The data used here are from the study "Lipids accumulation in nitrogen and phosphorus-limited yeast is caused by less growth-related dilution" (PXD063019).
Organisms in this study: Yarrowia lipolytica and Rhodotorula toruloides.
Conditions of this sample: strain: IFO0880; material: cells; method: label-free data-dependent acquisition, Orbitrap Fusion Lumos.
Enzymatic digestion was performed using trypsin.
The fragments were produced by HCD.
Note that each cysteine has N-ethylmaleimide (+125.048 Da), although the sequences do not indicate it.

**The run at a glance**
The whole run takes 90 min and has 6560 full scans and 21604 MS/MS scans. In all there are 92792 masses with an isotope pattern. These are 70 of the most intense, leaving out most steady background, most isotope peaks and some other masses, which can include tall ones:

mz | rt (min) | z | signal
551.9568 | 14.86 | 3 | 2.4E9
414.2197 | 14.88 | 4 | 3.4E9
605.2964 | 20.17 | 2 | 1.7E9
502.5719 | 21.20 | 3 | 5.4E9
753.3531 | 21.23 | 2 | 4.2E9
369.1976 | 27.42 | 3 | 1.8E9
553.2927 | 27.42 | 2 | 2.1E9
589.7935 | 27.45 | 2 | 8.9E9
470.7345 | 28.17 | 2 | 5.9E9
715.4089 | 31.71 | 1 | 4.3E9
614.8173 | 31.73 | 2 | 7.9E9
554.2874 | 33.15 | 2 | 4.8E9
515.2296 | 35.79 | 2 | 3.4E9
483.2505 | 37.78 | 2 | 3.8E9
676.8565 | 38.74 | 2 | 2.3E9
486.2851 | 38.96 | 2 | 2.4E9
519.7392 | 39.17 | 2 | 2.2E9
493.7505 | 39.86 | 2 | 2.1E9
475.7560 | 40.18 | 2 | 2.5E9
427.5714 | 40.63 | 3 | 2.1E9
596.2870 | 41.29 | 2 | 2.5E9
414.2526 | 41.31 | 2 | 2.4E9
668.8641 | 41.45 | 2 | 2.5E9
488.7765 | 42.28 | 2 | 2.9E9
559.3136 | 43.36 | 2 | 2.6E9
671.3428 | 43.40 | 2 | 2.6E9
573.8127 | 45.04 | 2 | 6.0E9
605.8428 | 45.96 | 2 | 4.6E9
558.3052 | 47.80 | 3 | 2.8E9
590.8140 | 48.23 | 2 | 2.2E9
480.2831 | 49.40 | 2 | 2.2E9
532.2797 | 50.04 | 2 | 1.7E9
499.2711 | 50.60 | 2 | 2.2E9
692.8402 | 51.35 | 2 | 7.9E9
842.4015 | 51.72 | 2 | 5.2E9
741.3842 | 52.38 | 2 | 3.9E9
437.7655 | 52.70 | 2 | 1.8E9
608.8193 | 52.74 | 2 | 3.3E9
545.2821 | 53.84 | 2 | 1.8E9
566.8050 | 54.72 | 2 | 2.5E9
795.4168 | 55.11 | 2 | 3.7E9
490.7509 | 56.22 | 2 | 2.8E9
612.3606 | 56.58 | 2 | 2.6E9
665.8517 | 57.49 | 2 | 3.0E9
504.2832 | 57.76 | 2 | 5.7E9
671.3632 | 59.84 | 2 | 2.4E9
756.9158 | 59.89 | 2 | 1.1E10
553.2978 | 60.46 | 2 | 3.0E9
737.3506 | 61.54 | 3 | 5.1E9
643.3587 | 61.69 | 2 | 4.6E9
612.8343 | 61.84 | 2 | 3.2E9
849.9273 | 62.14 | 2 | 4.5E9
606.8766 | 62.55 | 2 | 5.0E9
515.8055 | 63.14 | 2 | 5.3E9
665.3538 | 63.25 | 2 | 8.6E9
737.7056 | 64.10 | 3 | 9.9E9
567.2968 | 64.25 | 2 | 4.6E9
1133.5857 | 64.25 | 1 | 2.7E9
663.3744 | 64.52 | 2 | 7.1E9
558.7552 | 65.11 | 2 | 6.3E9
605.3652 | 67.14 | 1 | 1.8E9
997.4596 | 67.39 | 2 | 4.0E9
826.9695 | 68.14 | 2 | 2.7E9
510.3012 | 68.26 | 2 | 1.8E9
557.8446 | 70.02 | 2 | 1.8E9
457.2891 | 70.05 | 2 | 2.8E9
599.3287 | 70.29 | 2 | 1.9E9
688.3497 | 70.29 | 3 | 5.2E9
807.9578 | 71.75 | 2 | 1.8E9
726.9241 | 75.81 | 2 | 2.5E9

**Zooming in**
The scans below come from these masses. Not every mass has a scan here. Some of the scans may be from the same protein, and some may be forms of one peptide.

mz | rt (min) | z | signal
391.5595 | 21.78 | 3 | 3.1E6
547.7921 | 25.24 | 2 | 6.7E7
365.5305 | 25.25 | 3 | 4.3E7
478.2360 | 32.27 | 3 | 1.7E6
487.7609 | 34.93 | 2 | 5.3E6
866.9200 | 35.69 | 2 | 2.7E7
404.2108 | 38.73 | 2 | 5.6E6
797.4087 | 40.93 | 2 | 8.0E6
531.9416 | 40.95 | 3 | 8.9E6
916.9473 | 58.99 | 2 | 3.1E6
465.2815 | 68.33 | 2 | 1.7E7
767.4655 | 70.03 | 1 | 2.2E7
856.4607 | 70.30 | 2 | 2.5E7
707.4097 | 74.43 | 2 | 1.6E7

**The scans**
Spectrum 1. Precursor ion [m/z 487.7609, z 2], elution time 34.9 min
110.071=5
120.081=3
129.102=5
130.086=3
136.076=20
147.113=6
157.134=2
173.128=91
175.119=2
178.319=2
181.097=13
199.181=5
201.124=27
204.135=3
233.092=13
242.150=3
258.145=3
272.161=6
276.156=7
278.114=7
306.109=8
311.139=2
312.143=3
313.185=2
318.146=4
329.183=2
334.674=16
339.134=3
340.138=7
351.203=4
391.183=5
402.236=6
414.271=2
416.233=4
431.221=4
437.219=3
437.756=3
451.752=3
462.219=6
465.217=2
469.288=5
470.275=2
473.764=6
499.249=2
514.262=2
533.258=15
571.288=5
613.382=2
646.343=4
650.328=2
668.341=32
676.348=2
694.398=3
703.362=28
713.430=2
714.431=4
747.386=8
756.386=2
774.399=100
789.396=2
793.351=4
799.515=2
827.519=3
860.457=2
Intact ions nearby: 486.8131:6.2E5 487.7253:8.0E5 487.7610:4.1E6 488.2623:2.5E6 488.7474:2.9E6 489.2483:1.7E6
Peptide call: SIAGLAADEK - 0.99
From: BY PROTMAP: gi|342319585|gb|EGU11532.1| putative Chromatin remodeling complex subunit Arp5 [Rhodotorula glutinis ATCC 204091] (FGENESH: predicted gene_6.52, A0A0K3CC32)
Fragment annotation:
110.071=5 = ?
120.081=3 = ?
129.102=5 = y1-H2O
130.086=3 = y1-NH3
136.076=20 = ?
147.113=6 = y1
157.134=2 = ?
173.128=91 = a2
175.119=2 = ?
178.319=2 = ?
181.097=13 = ?
199.181=5 = ?
201.124=27 = b2
204.135=3 = ?
233.092=13 = ?
242.150=3 = IAG internal
258.145=3 = y2-H2O
272.161=6 = b3
276.156=7 = y2
278.114=7 = ?
306.109=8 = ?
311.139=2 = ?
312.143=3 = ?
313.185=2 = AGLA internal
318.146=4 = ?
329.183=2 = b4
334.674=16 = ?
339.134=3 = ?
340.138=7 = ?
351.203=4 = ?
391.183=5 = y3
402.236=6 = ?
414.271=2 = ?
416.233=4 = ?
431.221=4 = ?
437.219=3 = ?
437.756=3 = ?
451.752=3 = ?
462.219=6 = y4
465.217=2 = ?
469.288=5 = ?
470.275=2 = ?
473.764=6 = ?
499.249=2 = ?
514.262=2 = ?
533.258=15 = y5
571.288=5 = ?
613.382=2 = ?
646.343=4 = y6
650.328=2 = ?
668.341=32 = ?
676.348=2 = ?
694.398=3 = ?
703.362=28 = y7
713.430=2 = ?
714.431=4 = ?
747.386=8 = ?
756.386=2 = y8-H2O
774.399=100 = y8
789.396=2 = ?
793.351=4 = ?
799.515=2 = ?
827.519=3 = ?
860.457=2 = ?

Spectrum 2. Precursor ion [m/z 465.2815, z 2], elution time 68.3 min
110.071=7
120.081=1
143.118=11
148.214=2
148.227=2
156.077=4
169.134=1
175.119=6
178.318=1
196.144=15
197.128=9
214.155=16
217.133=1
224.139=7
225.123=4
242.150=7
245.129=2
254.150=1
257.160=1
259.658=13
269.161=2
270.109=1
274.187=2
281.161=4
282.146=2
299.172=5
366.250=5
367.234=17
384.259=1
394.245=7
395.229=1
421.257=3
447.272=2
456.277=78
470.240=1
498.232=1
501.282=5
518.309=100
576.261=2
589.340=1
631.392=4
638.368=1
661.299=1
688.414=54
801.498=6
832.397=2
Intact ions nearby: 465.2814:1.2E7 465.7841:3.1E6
Peptide call: QLGIPFVR - 0.99
From: Putative lipoate-protein ligase A (FGENESH: predicted gene_5.125, A0A0K3CAD9)
Fragment annotation:
110.071=7 = ?
120.081=1 = immonium F
143.118=11 = ?
148.214=2 = ?
148.227=2 = ?
156.077=4 = ?
169.134=1 = ?
175.119=6 = y1
178.318=1 = ?
196.144=15 = ?
197.128=9 = ?
214.155=16 = a2
217.133=1 = PF-CO internal
224.139=7 = b2-H2O
225.123=4 = b2-NH3
242.150=7 = b2
245.129=2 = PF internal
254.150=1 = ?
257.160=1 = y2-NH3
259.658=13 = y4^2
269.161=2 = ?
270.109=1 = ?
274.187=2 = y2
281.161=4 = b3-H2O
282.146=2 = b3-NH3
299.172=5 = b3
366.250=5 = ?
367.234=17 = ?
384.259=1 = ?
394.245=7 = b4-H2O
395.229=1 = b4-NH3
421.257=3 = y3
447.272=2 = ?
456.277=78 = precursor-H2O^2
470.240=1 = ?
498.232=1 = ?
501.282=5 = y4-NH3
518.309=100 = y4
576.261=2 = ?
589.340=1 = ?
631.392=4 = y5
638.368=1 = b6-H2O
661.299=1 = ?
688.414=54 = y6
801.498=6 = y7
832.397=2 = ?

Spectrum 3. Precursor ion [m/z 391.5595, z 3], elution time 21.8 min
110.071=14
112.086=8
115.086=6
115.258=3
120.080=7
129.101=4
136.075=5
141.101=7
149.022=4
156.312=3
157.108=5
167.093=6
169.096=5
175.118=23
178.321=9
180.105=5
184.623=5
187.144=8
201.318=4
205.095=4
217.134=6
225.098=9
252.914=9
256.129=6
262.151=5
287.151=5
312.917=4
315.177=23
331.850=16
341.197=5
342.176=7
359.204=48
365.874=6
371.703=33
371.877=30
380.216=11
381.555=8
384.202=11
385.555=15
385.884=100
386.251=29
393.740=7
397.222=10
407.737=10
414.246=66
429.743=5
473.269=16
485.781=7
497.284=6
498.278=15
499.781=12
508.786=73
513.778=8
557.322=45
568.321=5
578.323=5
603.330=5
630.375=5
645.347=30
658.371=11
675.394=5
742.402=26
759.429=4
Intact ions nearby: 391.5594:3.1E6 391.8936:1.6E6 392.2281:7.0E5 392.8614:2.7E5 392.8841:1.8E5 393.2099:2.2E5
Peptide call: RASVPFRPSR - 0.99
From: BY PROTMAP: gi|472586157|gb|EMS23685.1| minor histocompatibility antigen H13 [Rhodosporidium toruloides NP11] gi|647397757|emb|CDR40993.1| RHTO0S05e10550g1_1 [Rhodosporidium toruloides] (FGENESH: predicted gene_12.299, A0A0K3CMU1)
Fragment annotation:
110.071=14 = ?
112.086=8 = immonium R-NH3
115.086=6 = ?
115.258=3 = ?
120.080=7 = immonium F
129.101=4 = ?
136.075=5 = ?
141.101=7 = ?
149.022=4 = ?
156.312=3 = ?
157.108=5 = y1-H2O
167.093=6 = ?
169.096=5 = ?
175.118=23 = y1
178.321=9 = ?
180.105=5 = y3^2
184.623=5 = ?
187.144=8 = ?
201.318=4 = ?
205.095=4 = ?
217.134=6 = ?
225.098=9 = ?
252.914=9 = ?
256.129=6 = ?
262.151=5 = y2
287.151=5 = ?
312.917=4 = ?
315.177=23 = b3
331.850=16 = ?
341.197=5 = y3-H2O
342.176=7 = y3-NH3
359.204=48 = y3
365.874=6 = ?
371.703=33 = y6-NH3^2
371.877=30 = ?
380.216=11 = y6^2
381.555=8 = ?
384.202=11 = ?
385.555=15 = precursor-H2O^3
385.884=100 = precursor-NH3^3
386.251=29 = a4
393.740=7 = ?
397.222=10 = b4-NH3
407.737=10 = b7^2
414.246=66 = b4
429.743=5 = y7^2
473.269=16 = y8^2
485.781=7 = ?
497.284=6 = ?
498.278=15 = y4-NH3
499.781=12 = b9^2
508.786=73 = y9^2
513.778=8 = ?
557.322=45 = ?
568.321=5 = ?
578.323=5 = ?
603.330=5 = ?
630.375=5 = a6
645.347=30 = y5-NH3
658.371=11 = b6
675.394=5 = ?
742.402=26 = y6-NH3
759.429=4 = y6

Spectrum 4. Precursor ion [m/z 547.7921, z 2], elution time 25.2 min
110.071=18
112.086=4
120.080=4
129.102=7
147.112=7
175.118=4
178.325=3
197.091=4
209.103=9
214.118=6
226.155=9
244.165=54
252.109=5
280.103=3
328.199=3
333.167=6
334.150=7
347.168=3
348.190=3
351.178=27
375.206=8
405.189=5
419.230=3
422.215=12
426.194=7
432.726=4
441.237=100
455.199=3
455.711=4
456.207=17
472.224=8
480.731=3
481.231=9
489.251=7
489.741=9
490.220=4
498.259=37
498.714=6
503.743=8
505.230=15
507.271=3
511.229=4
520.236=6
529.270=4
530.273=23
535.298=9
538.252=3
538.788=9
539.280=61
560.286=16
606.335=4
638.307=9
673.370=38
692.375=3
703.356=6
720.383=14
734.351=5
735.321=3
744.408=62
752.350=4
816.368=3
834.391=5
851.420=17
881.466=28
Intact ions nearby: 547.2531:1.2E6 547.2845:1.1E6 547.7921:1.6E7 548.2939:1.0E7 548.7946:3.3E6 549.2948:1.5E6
Peptide call: VNHALANMPK - 0.99
From: BY PROTMAP: gi|647401714|emb|CDR48069.1| RHTO0S16e00606g1_1 [Rhodosporidium toruloides] (FGENESH: predicted gene_9.131, A0A0K3CGU6)
Fragment annotation:
110.071=18 = immonium H
112.086=4 = ?
120.080=4 = ?
129.102=7 = y1-H2O
147.112=7 = y1
175.118=4 = ?
178.325=3 = ?
197.091=4 = b2-NH3
209.103=9 = HA internal
214.118=6 = b2
226.155=9 = y2-H2O
244.165=54 = y2
252.109=5 = NH internal
280.103=3 = ?
328.199=3 = ?
333.167=6 = b3-H2O
334.150=7 = b3-NH3
347.168=3 = ?
348.190=3 = ?
351.178=27 = b3
375.206=8 = y3
405.189=5 = b4-NH3
419.230=3 = ?
422.215=12 = b4
426.194=7 = ?
432.726=4 = y8-NH3^2
441.237=100 = y8^2
455.199=3 = ?
455.711=4 = ?
456.207=17 = ?
472.224=8 = y4-NH3
480.731=3 = ?
481.231=9 = ?
489.251=7 = y4
489.741=9 = y9-NH3^2
490.220=4 = ?
498.259=37 = y9^2
498.714=6 = ?
503.743=8 = ?
505.230=15 = ?
507.271=3 = ?
511.229=4 = ?
520.236=6 = ?
529.270=4 = ?
530.273=23 = ?
535.298=9 = b5
538.252=3 = ?
538.788=9 = precursor-H2O^2
539.280=61 = precursor-NH3^2
560.286=16 = y5
606.335=4 = b6
638.307=9 = ?
673.370=38 = y6
692.375=3 = ?
703.356=6 = b7-NH3
720.383=14 = b7
734.351=5 = ?
735.321=3 = ?
744.408=62 = y7
752.350=4 = ?
816.368=3 = ?
834.391=5 = b8-NH3
851.420=17 = b8
881.466=28 = y8

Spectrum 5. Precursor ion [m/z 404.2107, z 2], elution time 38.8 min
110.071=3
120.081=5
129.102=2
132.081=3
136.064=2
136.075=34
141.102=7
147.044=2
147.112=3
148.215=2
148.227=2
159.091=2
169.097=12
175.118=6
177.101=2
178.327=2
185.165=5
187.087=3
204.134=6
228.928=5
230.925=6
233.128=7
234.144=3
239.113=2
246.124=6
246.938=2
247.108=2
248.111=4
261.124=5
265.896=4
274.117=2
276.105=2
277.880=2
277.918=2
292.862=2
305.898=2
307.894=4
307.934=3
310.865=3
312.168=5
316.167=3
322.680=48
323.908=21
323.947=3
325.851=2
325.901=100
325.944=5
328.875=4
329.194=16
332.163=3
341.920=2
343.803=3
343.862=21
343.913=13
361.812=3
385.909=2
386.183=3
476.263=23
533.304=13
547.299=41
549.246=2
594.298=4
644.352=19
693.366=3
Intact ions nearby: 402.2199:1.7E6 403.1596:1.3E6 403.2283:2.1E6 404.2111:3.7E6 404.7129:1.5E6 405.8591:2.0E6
Peptide call: YPAFPGR - 0.98
From: BY PROTMAP: gi|342319585|gb|EGU11532.1| putative Chromatin remodeling complex subunit Arp5 [Rhodotorula glutinis ATCC 204091] (FGENESH: predicted gene_6.52, A0A0K3CC32)
Fragment annotation:
110.071=3 = ?
120.081=5 = immonium F
129.102=2 = ?
132.081=3 = ?
136.064=2 = ?
136.075=34 = immonium Y
141.102=7 = ?
147.044=2 = ?
147.112=3 = ?
148.215=2 = ?
148.227=2 = ?
159.091=2 = ?
169.097=12 = ?
175.118=6 = y1
177.101=2 = ?
178.327=2 = ?
185.165=5 = ?
187.087=3 = ?
204.134=6 = ?
228.928=5 = ?
230.925=6 = ?
233.128=7 = a2
234.144=3 = ?
239.113=2 = ?
246.124=6 = ?
246.938=2 = ?
247.108=2 = ?
248.111=4 = ?
261.124=5 = b2
265.896=4 = ?
274.117=2 = ?
276.105=2 = ?
277.880=2 = ?
277.918=2 = ?
292.862=2 = ?
305.898=2 = ?
307.894=4 = ?
307.934=3 = ?
310.865=3 = ?
312.168=5 = y3-NH3
316.167=3 = PAF internal
322.680=48 = y6^2
323.908=21 = ?
323.947=3 = ?
325.851=2 = ?
325.901=100 = ?
325.944=5 = ?
328.875=4 = ?
329.194=16 = y3
332.163=3 = b3
341.920=2 = ?
343.803=3 = ?
343.862=21 = ?
343.913=13 = ?
361.812=3 = ?
385.909=2 = ?
386.183=3 = ?
476.263=23 = y4
533.304=13 = ?
547.299=41 = y5
549.246=2 = ?
594.298=4 = ?
644.352=19 = y6
693.366=3 = ?

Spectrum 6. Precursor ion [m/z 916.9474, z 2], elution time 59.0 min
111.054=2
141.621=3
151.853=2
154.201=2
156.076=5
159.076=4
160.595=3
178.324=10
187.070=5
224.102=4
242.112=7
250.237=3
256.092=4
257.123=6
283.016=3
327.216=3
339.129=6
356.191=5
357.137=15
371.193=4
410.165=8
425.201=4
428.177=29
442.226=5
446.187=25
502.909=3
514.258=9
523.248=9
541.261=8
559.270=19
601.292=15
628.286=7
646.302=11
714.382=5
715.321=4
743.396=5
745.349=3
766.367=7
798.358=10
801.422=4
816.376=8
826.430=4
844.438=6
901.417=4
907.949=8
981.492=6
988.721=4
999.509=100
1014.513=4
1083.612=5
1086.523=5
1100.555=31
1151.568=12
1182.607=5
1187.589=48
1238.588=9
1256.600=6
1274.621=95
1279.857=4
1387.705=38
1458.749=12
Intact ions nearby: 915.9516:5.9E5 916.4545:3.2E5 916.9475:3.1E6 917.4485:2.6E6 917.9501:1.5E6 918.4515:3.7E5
Peptide call: none found

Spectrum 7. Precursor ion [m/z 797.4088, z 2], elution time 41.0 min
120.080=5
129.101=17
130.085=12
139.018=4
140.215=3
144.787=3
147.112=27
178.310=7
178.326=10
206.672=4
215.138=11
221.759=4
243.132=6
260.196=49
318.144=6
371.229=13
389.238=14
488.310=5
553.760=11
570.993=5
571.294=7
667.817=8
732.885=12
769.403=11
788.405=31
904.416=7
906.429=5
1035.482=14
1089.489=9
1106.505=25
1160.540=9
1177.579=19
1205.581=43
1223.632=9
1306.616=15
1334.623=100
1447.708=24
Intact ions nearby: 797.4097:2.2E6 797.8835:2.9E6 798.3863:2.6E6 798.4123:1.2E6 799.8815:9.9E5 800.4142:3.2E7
Peptide call: ELQSYREEAVELK - 0.99
From: Tubulin-specific chaperone A (FGENESH: predicted gene_10.319, A0A0K3CQY8)
Fragment annotation:
120.080=5 = ?
129.101=17 = y1-H2O
130.085=12 = y1-NH3
139.018=4 = ?
140.215=3 = ?
144.787=3 = ?
147.112=27 = y1
178.310=7 = ?
178.326=10 = ?
206.672=4 = ?
215.138=11 = a2
221.759=4 = ?
243.132=6 = b2
260.196=49 = y2
318.144=6 = ?
371.229=13 = y3-H2O
389.238=14 = y3
488.310=5 = y4
553.760=11 = b9^2
570.993=5 = ?
571.294=7 = ?
667.817=8 = b11^2
732.885=12 = y12^2
769.403=11 = ?
788.405=31 = precursor-H2O^2
904.416=7 = ?
906.429=5 = b7
1035.482=14 = b8
1089.489=9 = b9-NH3
1106.505=25 = b9
1160.540=9 = ?
1177.579=19 = a10
1205.581=43 = b10
1223.632=9 = y10
1306.616=15 = ?
1334.623=100 = b11
1447.708=24 = b12

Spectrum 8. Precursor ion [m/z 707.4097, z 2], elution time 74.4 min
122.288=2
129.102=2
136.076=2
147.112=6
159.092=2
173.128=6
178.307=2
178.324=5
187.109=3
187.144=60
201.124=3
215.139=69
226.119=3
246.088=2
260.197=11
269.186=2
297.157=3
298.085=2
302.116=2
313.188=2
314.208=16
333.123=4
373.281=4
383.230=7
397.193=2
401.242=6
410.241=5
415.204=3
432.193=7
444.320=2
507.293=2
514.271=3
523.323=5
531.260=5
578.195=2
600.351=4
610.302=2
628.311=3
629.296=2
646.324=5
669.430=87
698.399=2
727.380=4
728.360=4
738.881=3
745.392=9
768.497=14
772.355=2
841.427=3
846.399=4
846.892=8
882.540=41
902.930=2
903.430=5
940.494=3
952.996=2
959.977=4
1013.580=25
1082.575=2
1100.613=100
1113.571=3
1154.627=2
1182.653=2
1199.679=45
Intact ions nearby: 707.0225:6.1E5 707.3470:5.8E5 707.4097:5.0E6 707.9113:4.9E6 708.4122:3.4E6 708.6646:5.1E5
Peptide call: TLVSMNVPQAILK - 0.99
From: Chaps family protein (FGENESH: predicted gene_3.645, A0A0K3CBT8)
Fragment annotation:
122.288=2 = ?
129.102=2 = y1-H2O
136.076=2 = ?
147.112=6 = y1
159.092=2 = ?
173.128=6 = ?
178.307=2 = ?
178.324=5 = ?
187.109=3 = VS internal
187.144=60 = a2
201.124=3 = ?
215.139=69 = b2
226.119=3 = PQ internal
246.088=2 = MN internal
260.197=11 = y2
269.186=2 = ?
297.157=3 = PQA internal
298.085=2 = ?
302.116=2 = ?
313.188=2 = QAI internal
314.208=16 = b3
333.123=4 = SMN internal
373.281=4 = y3
383.230=7 = b4-H2O
397.193=2 = ?
401.242=6 = b4
410.241=5 = PQAI internal
415.204=3 = ?
432.193=7 = VSMN internal
444.320=2 = y4
507.293=2 = y9^2
514.271=3 = b5-H2O
523.323=5 = PQAIL internal
531.260=5 = ?
578.195=2 = ?
600.351=4 = y11^2
610.302=2 = ?
628.311=3 = b6-H2O
629.296=2 = b6-NH3
646.324=5 = b6
669.430=87 = y6
698.399=2 = precursor-H2O^2
727.380=4 = b7-H2O
728.360=4 = b7-NH3
738.881=3 = ?
745.392=9 = b7
768.497=14 = y7
772.355=2 = ?
841.427=3 = ?
846.399=4 = ?
846.892=8 = ?
882.540=41 = y8
902.930=2 = ?
903.430=5 = ?
940.494=3 = ?
952.996=2 = ?
959.977=4 = ?
1013.580=25 = y9
1082.575=2 = ?
1100.613=100 = y10
1113.571=3 = ?
1154.627=2 = b11
1182.653=2 = y11-NH3
1199.679=45 = y11

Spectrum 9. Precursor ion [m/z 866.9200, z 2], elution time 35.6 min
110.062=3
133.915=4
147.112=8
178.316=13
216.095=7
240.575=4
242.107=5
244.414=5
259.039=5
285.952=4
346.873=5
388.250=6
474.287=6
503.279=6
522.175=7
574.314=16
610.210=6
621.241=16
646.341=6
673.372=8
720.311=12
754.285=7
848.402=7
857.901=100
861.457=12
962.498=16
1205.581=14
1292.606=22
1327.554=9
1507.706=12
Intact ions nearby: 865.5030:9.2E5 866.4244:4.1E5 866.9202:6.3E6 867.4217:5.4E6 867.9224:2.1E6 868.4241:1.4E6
Peptide call: QPSQSNETSTVADQLK - 0.99
From: RNA helicase (FGENESH: predicted gene_6.329, A0A0K3CK05)
Fragment annotation:
110.062=3 = ?
133.915=4 = ?
147.112=8 = y1
178.316=13 = ?
216.095=7 = SQ internal
240.575=4 = ?
242.107=5 = ?
244.414=5 = ?
259.039=5 = ?
285.952=4 = ?
346.873=5 = ?
388.250=6 = y3
474.287=6 = ?
503.279=6 = y4
522.175=7 = ?
574.314=16 = y5
610.210=6 = ?
621.241=16 = ?
646.341=6 = ?
673.372=8 = y6
720.311=12 = ?
754.285=7 = b7-NH3
848.402=7 = ?
857.901=100 = precursor-H2O^2
861.457=12 = y8
962.498=16 = y9
1205.581=14 = y11
1292.606=22 = y12
1327.554=9 = b13-H2O
1507.706=12 = y14

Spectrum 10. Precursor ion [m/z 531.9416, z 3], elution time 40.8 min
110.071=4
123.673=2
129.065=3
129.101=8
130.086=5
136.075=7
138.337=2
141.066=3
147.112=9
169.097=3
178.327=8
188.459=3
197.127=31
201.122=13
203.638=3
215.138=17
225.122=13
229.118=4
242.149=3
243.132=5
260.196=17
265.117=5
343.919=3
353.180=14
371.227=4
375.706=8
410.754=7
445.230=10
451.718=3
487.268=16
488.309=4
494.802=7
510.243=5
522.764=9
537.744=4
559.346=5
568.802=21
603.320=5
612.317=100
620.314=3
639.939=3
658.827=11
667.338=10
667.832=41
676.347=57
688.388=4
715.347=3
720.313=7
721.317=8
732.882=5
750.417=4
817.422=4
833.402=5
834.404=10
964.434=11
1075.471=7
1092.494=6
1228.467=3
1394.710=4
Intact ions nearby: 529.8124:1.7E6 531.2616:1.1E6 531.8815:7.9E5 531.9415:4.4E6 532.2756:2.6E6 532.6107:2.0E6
The same neutral mass as scan 7, in a different charge state and at about the same time. Shared peaks include scan 7's b2, y1, y2, y4 and y12^2.
Peptide call: ELQSYREEAVELK - 0.99
From: Tubulin-specific chaperone A (FGENESH: predicted gene_10.319, A0A0K3CQY8)
Fragment annotation:
110.071=4 = ?
123.673=2 = ?
129.065=3 = ?
129.101=8 = y1-H2O
130.086=5 = y1-NH3
136.075=7 = immonium Y
138.337=2 = ?
141.066=3 = ?
147.112=9 = y1
169.097=3 = ?
178.327=8 = ?
188.459=3 = ?
197.127=31 = ?
201.122=13 = VE-CO internal
203.638=3 = ?
215.138=17 = a2
225.122=13 = b2-H2O
229.118=4 = VE internal
242.149=3 = LQ internal
243.132=5 = b2
260.196=17 = y2
265.117=5 = ?
343.919=3 = ?
353.180=14 = b3-H2O
371.227=4 = y3-H2O
375.706=8 = ?
410.754=7 = ?
445.230=10 = ?
451.718=3 = ?
487.268=16 = y8^2
488.309=4 = y4
494.802=7 = ?
510.243=5 = ?
522.764=9 = ?
537.744=4 = ?
559.346=5 = y5
568.802=21 = y9^2
603.320=5 = y10-H2O^2
612.317=100 = y10^2
620.314=3 = ?
639.939=3 = ?
658.827=11 = ?
667.338=10 = y11-H2O^2
667.832=41 = y11-NH3^2
676.347=57 = y11^2
688.388=4 = y6
715.347=3 = b12-H2O^2
720.313=7 = ?
721.317=8 = ?
732.882=5 = y12^2
750.417=4 = ?
817.422=4 = y7
833.402=5 = ?
834.404=10 = ?
964.434=11 = ?
1075.471=7 = ?
1092.494=6 = ?
1228.467=3 = ?
1394.710=4 = ?

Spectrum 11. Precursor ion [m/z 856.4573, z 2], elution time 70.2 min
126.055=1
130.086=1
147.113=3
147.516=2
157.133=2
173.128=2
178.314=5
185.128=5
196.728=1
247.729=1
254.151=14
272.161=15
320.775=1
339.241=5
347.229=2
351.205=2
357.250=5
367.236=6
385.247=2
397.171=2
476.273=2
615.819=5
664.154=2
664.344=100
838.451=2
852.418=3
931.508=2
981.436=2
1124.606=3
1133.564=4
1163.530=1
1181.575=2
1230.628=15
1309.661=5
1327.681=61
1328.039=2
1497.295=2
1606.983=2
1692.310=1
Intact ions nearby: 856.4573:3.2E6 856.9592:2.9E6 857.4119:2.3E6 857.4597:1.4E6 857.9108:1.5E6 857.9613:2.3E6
Peptide call: LASLPPSDQDLVESLK - 0.75; else IASLPPSDQDLVESLK - 0.20
The I/L forms fit the peaks equally well.
From: Cell polarity protein (FGENESH: predicted gene_9.219, A0A0K3CK10)
Fragment annotation for the leading candidate:
126.055=1 = ?
130.086=1 = y1-NH3
147.113=3 = y1
147.516=2 = ?
157.133=2 = a2
173.128=2 = ?
178.314=5 = ?
185.128=5 = b2
196.728=1 = ?
247.729=1 = ?
254.151=14 = b3-H2O
272.161=15 = b3
320.775=1 = ?
339.241=5 = ?
347.229=2 = y3
351.205=2 = ?
357.250=5 = a4
367.236=6 = b4-H2O
385.247=2 = b4
397.171=2 = PPSD internal
476.273=2 = y4
615.819=5 = y11^2
664.154=2 = ?
664.344=100 = y12^2
838.451=2 = ?
852.418=3 = ?
931.508=2 = y8
981.436=2 = ?
1124.606=3 = ?
1133.564=4 = y10
1163.530=1 = ?
1181.575=2 = ?
1230.628=15 = y11
1309.661=5 = y12-H2O
1327.681=61 = y12
1328.039=2 = ?
1497.295=2 = ?
1606.983=2 = ?
1692.310=1 = ?

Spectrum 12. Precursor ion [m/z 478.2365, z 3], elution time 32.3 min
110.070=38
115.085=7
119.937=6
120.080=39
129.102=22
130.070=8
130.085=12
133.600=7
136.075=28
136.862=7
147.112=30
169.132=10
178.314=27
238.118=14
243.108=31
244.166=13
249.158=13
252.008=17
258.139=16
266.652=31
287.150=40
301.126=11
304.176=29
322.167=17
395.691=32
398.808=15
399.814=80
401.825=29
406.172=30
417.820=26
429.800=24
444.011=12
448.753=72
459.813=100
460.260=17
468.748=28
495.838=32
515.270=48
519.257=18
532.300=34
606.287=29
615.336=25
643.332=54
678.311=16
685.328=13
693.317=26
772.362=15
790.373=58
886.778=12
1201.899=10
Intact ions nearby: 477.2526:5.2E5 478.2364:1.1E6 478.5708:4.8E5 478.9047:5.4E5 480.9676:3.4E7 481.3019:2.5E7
Peptide call: FRPNQPSSIYHS - 0.99
From: DNA damage-binding protein CMR1 (FGENESH: predicted gene_7.409, A0A0K3CGR6)
Fragment annotation:
110.070=38 = immonium H
115.085=7 = ?
119.937=6 = ?
120.080=39 = immonium F
129.102=22 = ?
130.070=8 = ?
130.085=12 = ?
133.600=7 = ?
136.075=28 = immonium Y
136.862=7 = ?
147.112=30 = ?
169.132=10 = ?
178.314=27 = ?
238.118=14 = ?
243.108=31 = y2
244.166=13 = ?
249.158=13 = ?
252.008=17 = ?
258.139=16 = b4^2
266.652=31 = ?
287.150=40 = b2-NH3
301.126=11 = YH internal
304.176=29 = b2
322.167=17 = b5^2
395.691=32 = y7^2
398.808=15 = ?
399.814=80 = ?
401.825=29 = ?
406.172=30 = y3
417.820=26 = ?
429.800=24 = ?
444.011=12 = ?
448.753=72 = ?
459.813=100 = ?
460.260=17 = ?
468.748=28 = ?
495.838=32 = ?
515.270=48 = b4
519.257=18 = y4
532.300=34 = ?
606.287=29 = y5
615.336=25 = a5
643.332=54 = b5
678.311=16 = ?
685.328=13 = PSSIYH internal
693.317=26 = y6
772.362=15 = y7-H2O
790.373=58 = y7
886.778=12 = ?
1201.899=10 = ?

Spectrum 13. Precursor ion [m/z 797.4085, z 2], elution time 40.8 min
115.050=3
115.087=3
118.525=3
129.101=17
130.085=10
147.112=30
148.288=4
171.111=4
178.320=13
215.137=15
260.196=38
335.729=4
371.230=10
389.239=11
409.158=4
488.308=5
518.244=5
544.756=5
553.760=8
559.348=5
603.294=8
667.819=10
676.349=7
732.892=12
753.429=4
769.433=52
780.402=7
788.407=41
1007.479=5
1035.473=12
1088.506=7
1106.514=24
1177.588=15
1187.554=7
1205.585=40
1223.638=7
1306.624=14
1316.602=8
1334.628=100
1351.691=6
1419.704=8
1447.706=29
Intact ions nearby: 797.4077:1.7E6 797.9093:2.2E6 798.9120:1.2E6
The same neutral mass as scan 10, at another charge and at about the same time. Shared peaks include that scan's y1, y2, y4, y5, y11^2 and y12^2.
Peptide call: ELQSYREEAVELK - 0.99
From: Tubulin-specific chaperone A (FGENESH: predicted gene_10.319, A0A0K3CQY8)
Fragment annotation:
115.050=3 = ?
115.087=3 = ?
118.525=3 = ?
129.101=17 = y1-H2O
130.085=10 = y1-NH3
147.112=30 = y1
148.288=4 = ?
171.111=4 = ?
178.320=13 = ?
215.137=15 = a2
260.196=38 = y2
335.729=4 = ?
371.230=10 = y3-H2O
389.239=11 = y3
409.158=4 = ?
488.308=5 = y4
518.244=5 = b8^2
544.756=5 = b9-H2O^2
553.760=8 = b9^2
559.348=5 = y5
603.294=8 = b10^2
667.819=10 = b11^2
676.349=7 = y11^2
732.892=12 = y12^2
753.429=4 = ?
769.433=52 = ?
780.402=7 = ?
788.407=41 = precursor-H2O^2
1007.479=5 = a8
1035.473=12 = b8
1088.506=7 = b9-H2O
1106.514=24 = b9
1177.588=15 = a10
1187.554=7 = b10-H2O
1205.585=40 = b10
1223.638=7 = y10
1306.624=14 = a11
1316.602=8 = b11-H2O
1334.628=100 = b11
1351.691=6 = y11
1419.704=8 = ?
1447.706=29 = b12

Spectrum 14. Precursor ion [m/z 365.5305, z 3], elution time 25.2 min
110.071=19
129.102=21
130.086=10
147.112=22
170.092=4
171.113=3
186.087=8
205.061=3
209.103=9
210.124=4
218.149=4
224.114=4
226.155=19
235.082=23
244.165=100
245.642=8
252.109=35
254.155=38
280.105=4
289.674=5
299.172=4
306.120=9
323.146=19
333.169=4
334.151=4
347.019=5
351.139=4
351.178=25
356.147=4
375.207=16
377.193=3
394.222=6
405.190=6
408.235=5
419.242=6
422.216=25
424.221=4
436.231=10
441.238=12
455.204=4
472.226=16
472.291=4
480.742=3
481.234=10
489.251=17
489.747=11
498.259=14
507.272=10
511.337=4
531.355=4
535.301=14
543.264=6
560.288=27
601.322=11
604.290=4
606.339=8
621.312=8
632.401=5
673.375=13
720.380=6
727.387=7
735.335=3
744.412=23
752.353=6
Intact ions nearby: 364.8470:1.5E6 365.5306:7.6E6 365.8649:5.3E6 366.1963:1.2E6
The same neutral mass as scan 4, in a different charge state and at about the same time. The peaks in common include that scan's y2, y3, y4, y5, y6, y7, y8^2 and y9^2.
Peptide call: VNHALANMPK - 0.99
From: BY PROTMAP: gi|647401714|emb|CDR48069.1| RHTO0S16e00606g1_1 [Rhodosporidium toruloides] (FGENESH: predicted gene_9.131, A0A0K3CGU6)
Fragment annotation:
110.071=19 = immonium H
129.102=21 = y1-H2O
130.086=10 = y1-NH3
147.112=22 = y1
170.092=4 = ?
171.113=3 = ?
186.087=8 = AN internal
205.061=3 = ?
209.103=9 = HA internal
210.124=4 = ?
218.149=4 = ?
224.114=4 = NH-CO internal
226.155=19 = y2-H2O
235.082=23 = ?
244.165=100 = y2
245.642=8 = ?
252.109=35 = NH internal
254.155=38 = ?
280.105=4 = ?
289.674=5 = ?
299.172=4 = LAN internal
306.120=9 = ?
323.146=19 = NHA internal
333.169=4 = b3-H2O
334.151=4 = b3-NH3
347.019=5 = ?
351.139=4 = ?
351.178=25 = b3
356.147=4 = ?
375.207=16 = y3
377.193=3 = ?
394.222=6 = a4
405.190=6 = b4-NH3
408.235=5 = ?
419.242=6 = ?
422.216=25 = b4
424.221=4 = ?
436.231=10 = NHAL internal
441.238=12 = y8^2
455.204=4 = ?
472.226=16 = y4-NH3
472.291=4 = ?
480.742=3 = ?
481.234=10 = ?
489.251=17 = y4
489.747=11 = y9-NH3^2
498.259=14 = y9^2
507.272=10 = ?
511.337=4 = ?
531.355=4 = ?
535.301=14 = b5
543.264=6 = y5-NH3
560.288=27 = y5
601.322=11 = ?
604.290=4 = ?
606.339=8 = b6
621.312=8 = ?
632.401=5 = ?
673.375=13 = y6
720.380=6 = b7
727.387=7 = y7-NH3
735.335=3 = ?
744.412=23 = y7
752.353=6 = ?

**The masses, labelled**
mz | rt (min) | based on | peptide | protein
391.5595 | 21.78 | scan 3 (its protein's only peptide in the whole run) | RASVPFRPSR | BY PROTMAP: gi|472586157|gb|EMS23685.1| minor histocompatibility antigen H13 [Rhodosporidium toruloides NP11] gi|647397757|emb|CDR40993.1| RHTO0S05e10550g1_1 [Rhodosporidium toruloides] (A0A0K3CMU1) (rests on one peptide)
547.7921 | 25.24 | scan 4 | VNHALANMPK | BY PROTMAP: gi|647401714|emb|CDR48069.1| RHTO0S16e00606g1_1 [Rhodosporidium toruloides] (A0A0K3CGU6)
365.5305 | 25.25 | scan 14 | VNHALANMPK | BY PROTMAP: gi|647401714|emb|CDR48069.1| RHTO0S16e00606g1_1 [Rhodosporidium toruloides] (A0A0K3CGU6)
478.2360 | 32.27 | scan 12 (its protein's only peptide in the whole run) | FRPNQPSSIYHS | DNA damage-binding protein CMR1 (A0A0K3CGR6) (rests on one peptide)
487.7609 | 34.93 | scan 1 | SIAGLAADEK | BY PROTMAP: gi|342319585|gb|EGU11532.1| putative Chromatin remodeling complex subunit Arp5 [Rhodotorula glutinis ATCC 204091] (A0A0K3CC32)
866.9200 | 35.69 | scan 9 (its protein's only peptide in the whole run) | QPSQSNETSTVADQLK | RNA helicase (A0A0K3CK05) (rests on one peptide)
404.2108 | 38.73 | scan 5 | YPAFPGR | BY PROTMAP: gi|342319585|gb|EGU11532.1| putative Chromatin remodeling complex subunit Arp5 [Rhodotorula glutinis ATCC 204091] (A0A0K3CC32)
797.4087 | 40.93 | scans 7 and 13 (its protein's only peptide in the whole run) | ELQSYREEAVELK | Tubulin-specific chaperone A (A0A0K3CQY8) (rests on one peptide)
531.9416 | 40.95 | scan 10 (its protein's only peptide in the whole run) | ELQSYREEAVELK | Tubulin-specific chaperone A (A0A0K3CQY8) (rests on one peptide)
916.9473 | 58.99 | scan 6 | unlabelled | -
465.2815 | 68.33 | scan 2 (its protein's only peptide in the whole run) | QLGIPFVR | Putative lipoate-protein ligase A (A0A0K3CAD9) (rests on one peptide)
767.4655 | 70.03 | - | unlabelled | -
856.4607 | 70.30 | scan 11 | LASLPPSDQDLVESLK (I or L uncertain) | Cell polarity protein (A0A0K3CK10)
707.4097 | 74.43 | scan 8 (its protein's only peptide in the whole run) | TLVSMNVPQAILK | Chaps family protein (A0A0K3CBT8) (rests on one peptide)

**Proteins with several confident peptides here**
- Scans 1 and 5: 2 peptides of BY PROTMAP: gi|342319585|gb|EGU11532.1| putative Chromatin remodeling complex subunit Arp5 [Rhodotorula glutinis ATCC 204091] (FGENESH: predicted gene_6.52, A0A0K3CC32). These scans cover residues 244-250 and 536-545 of its 794 residues.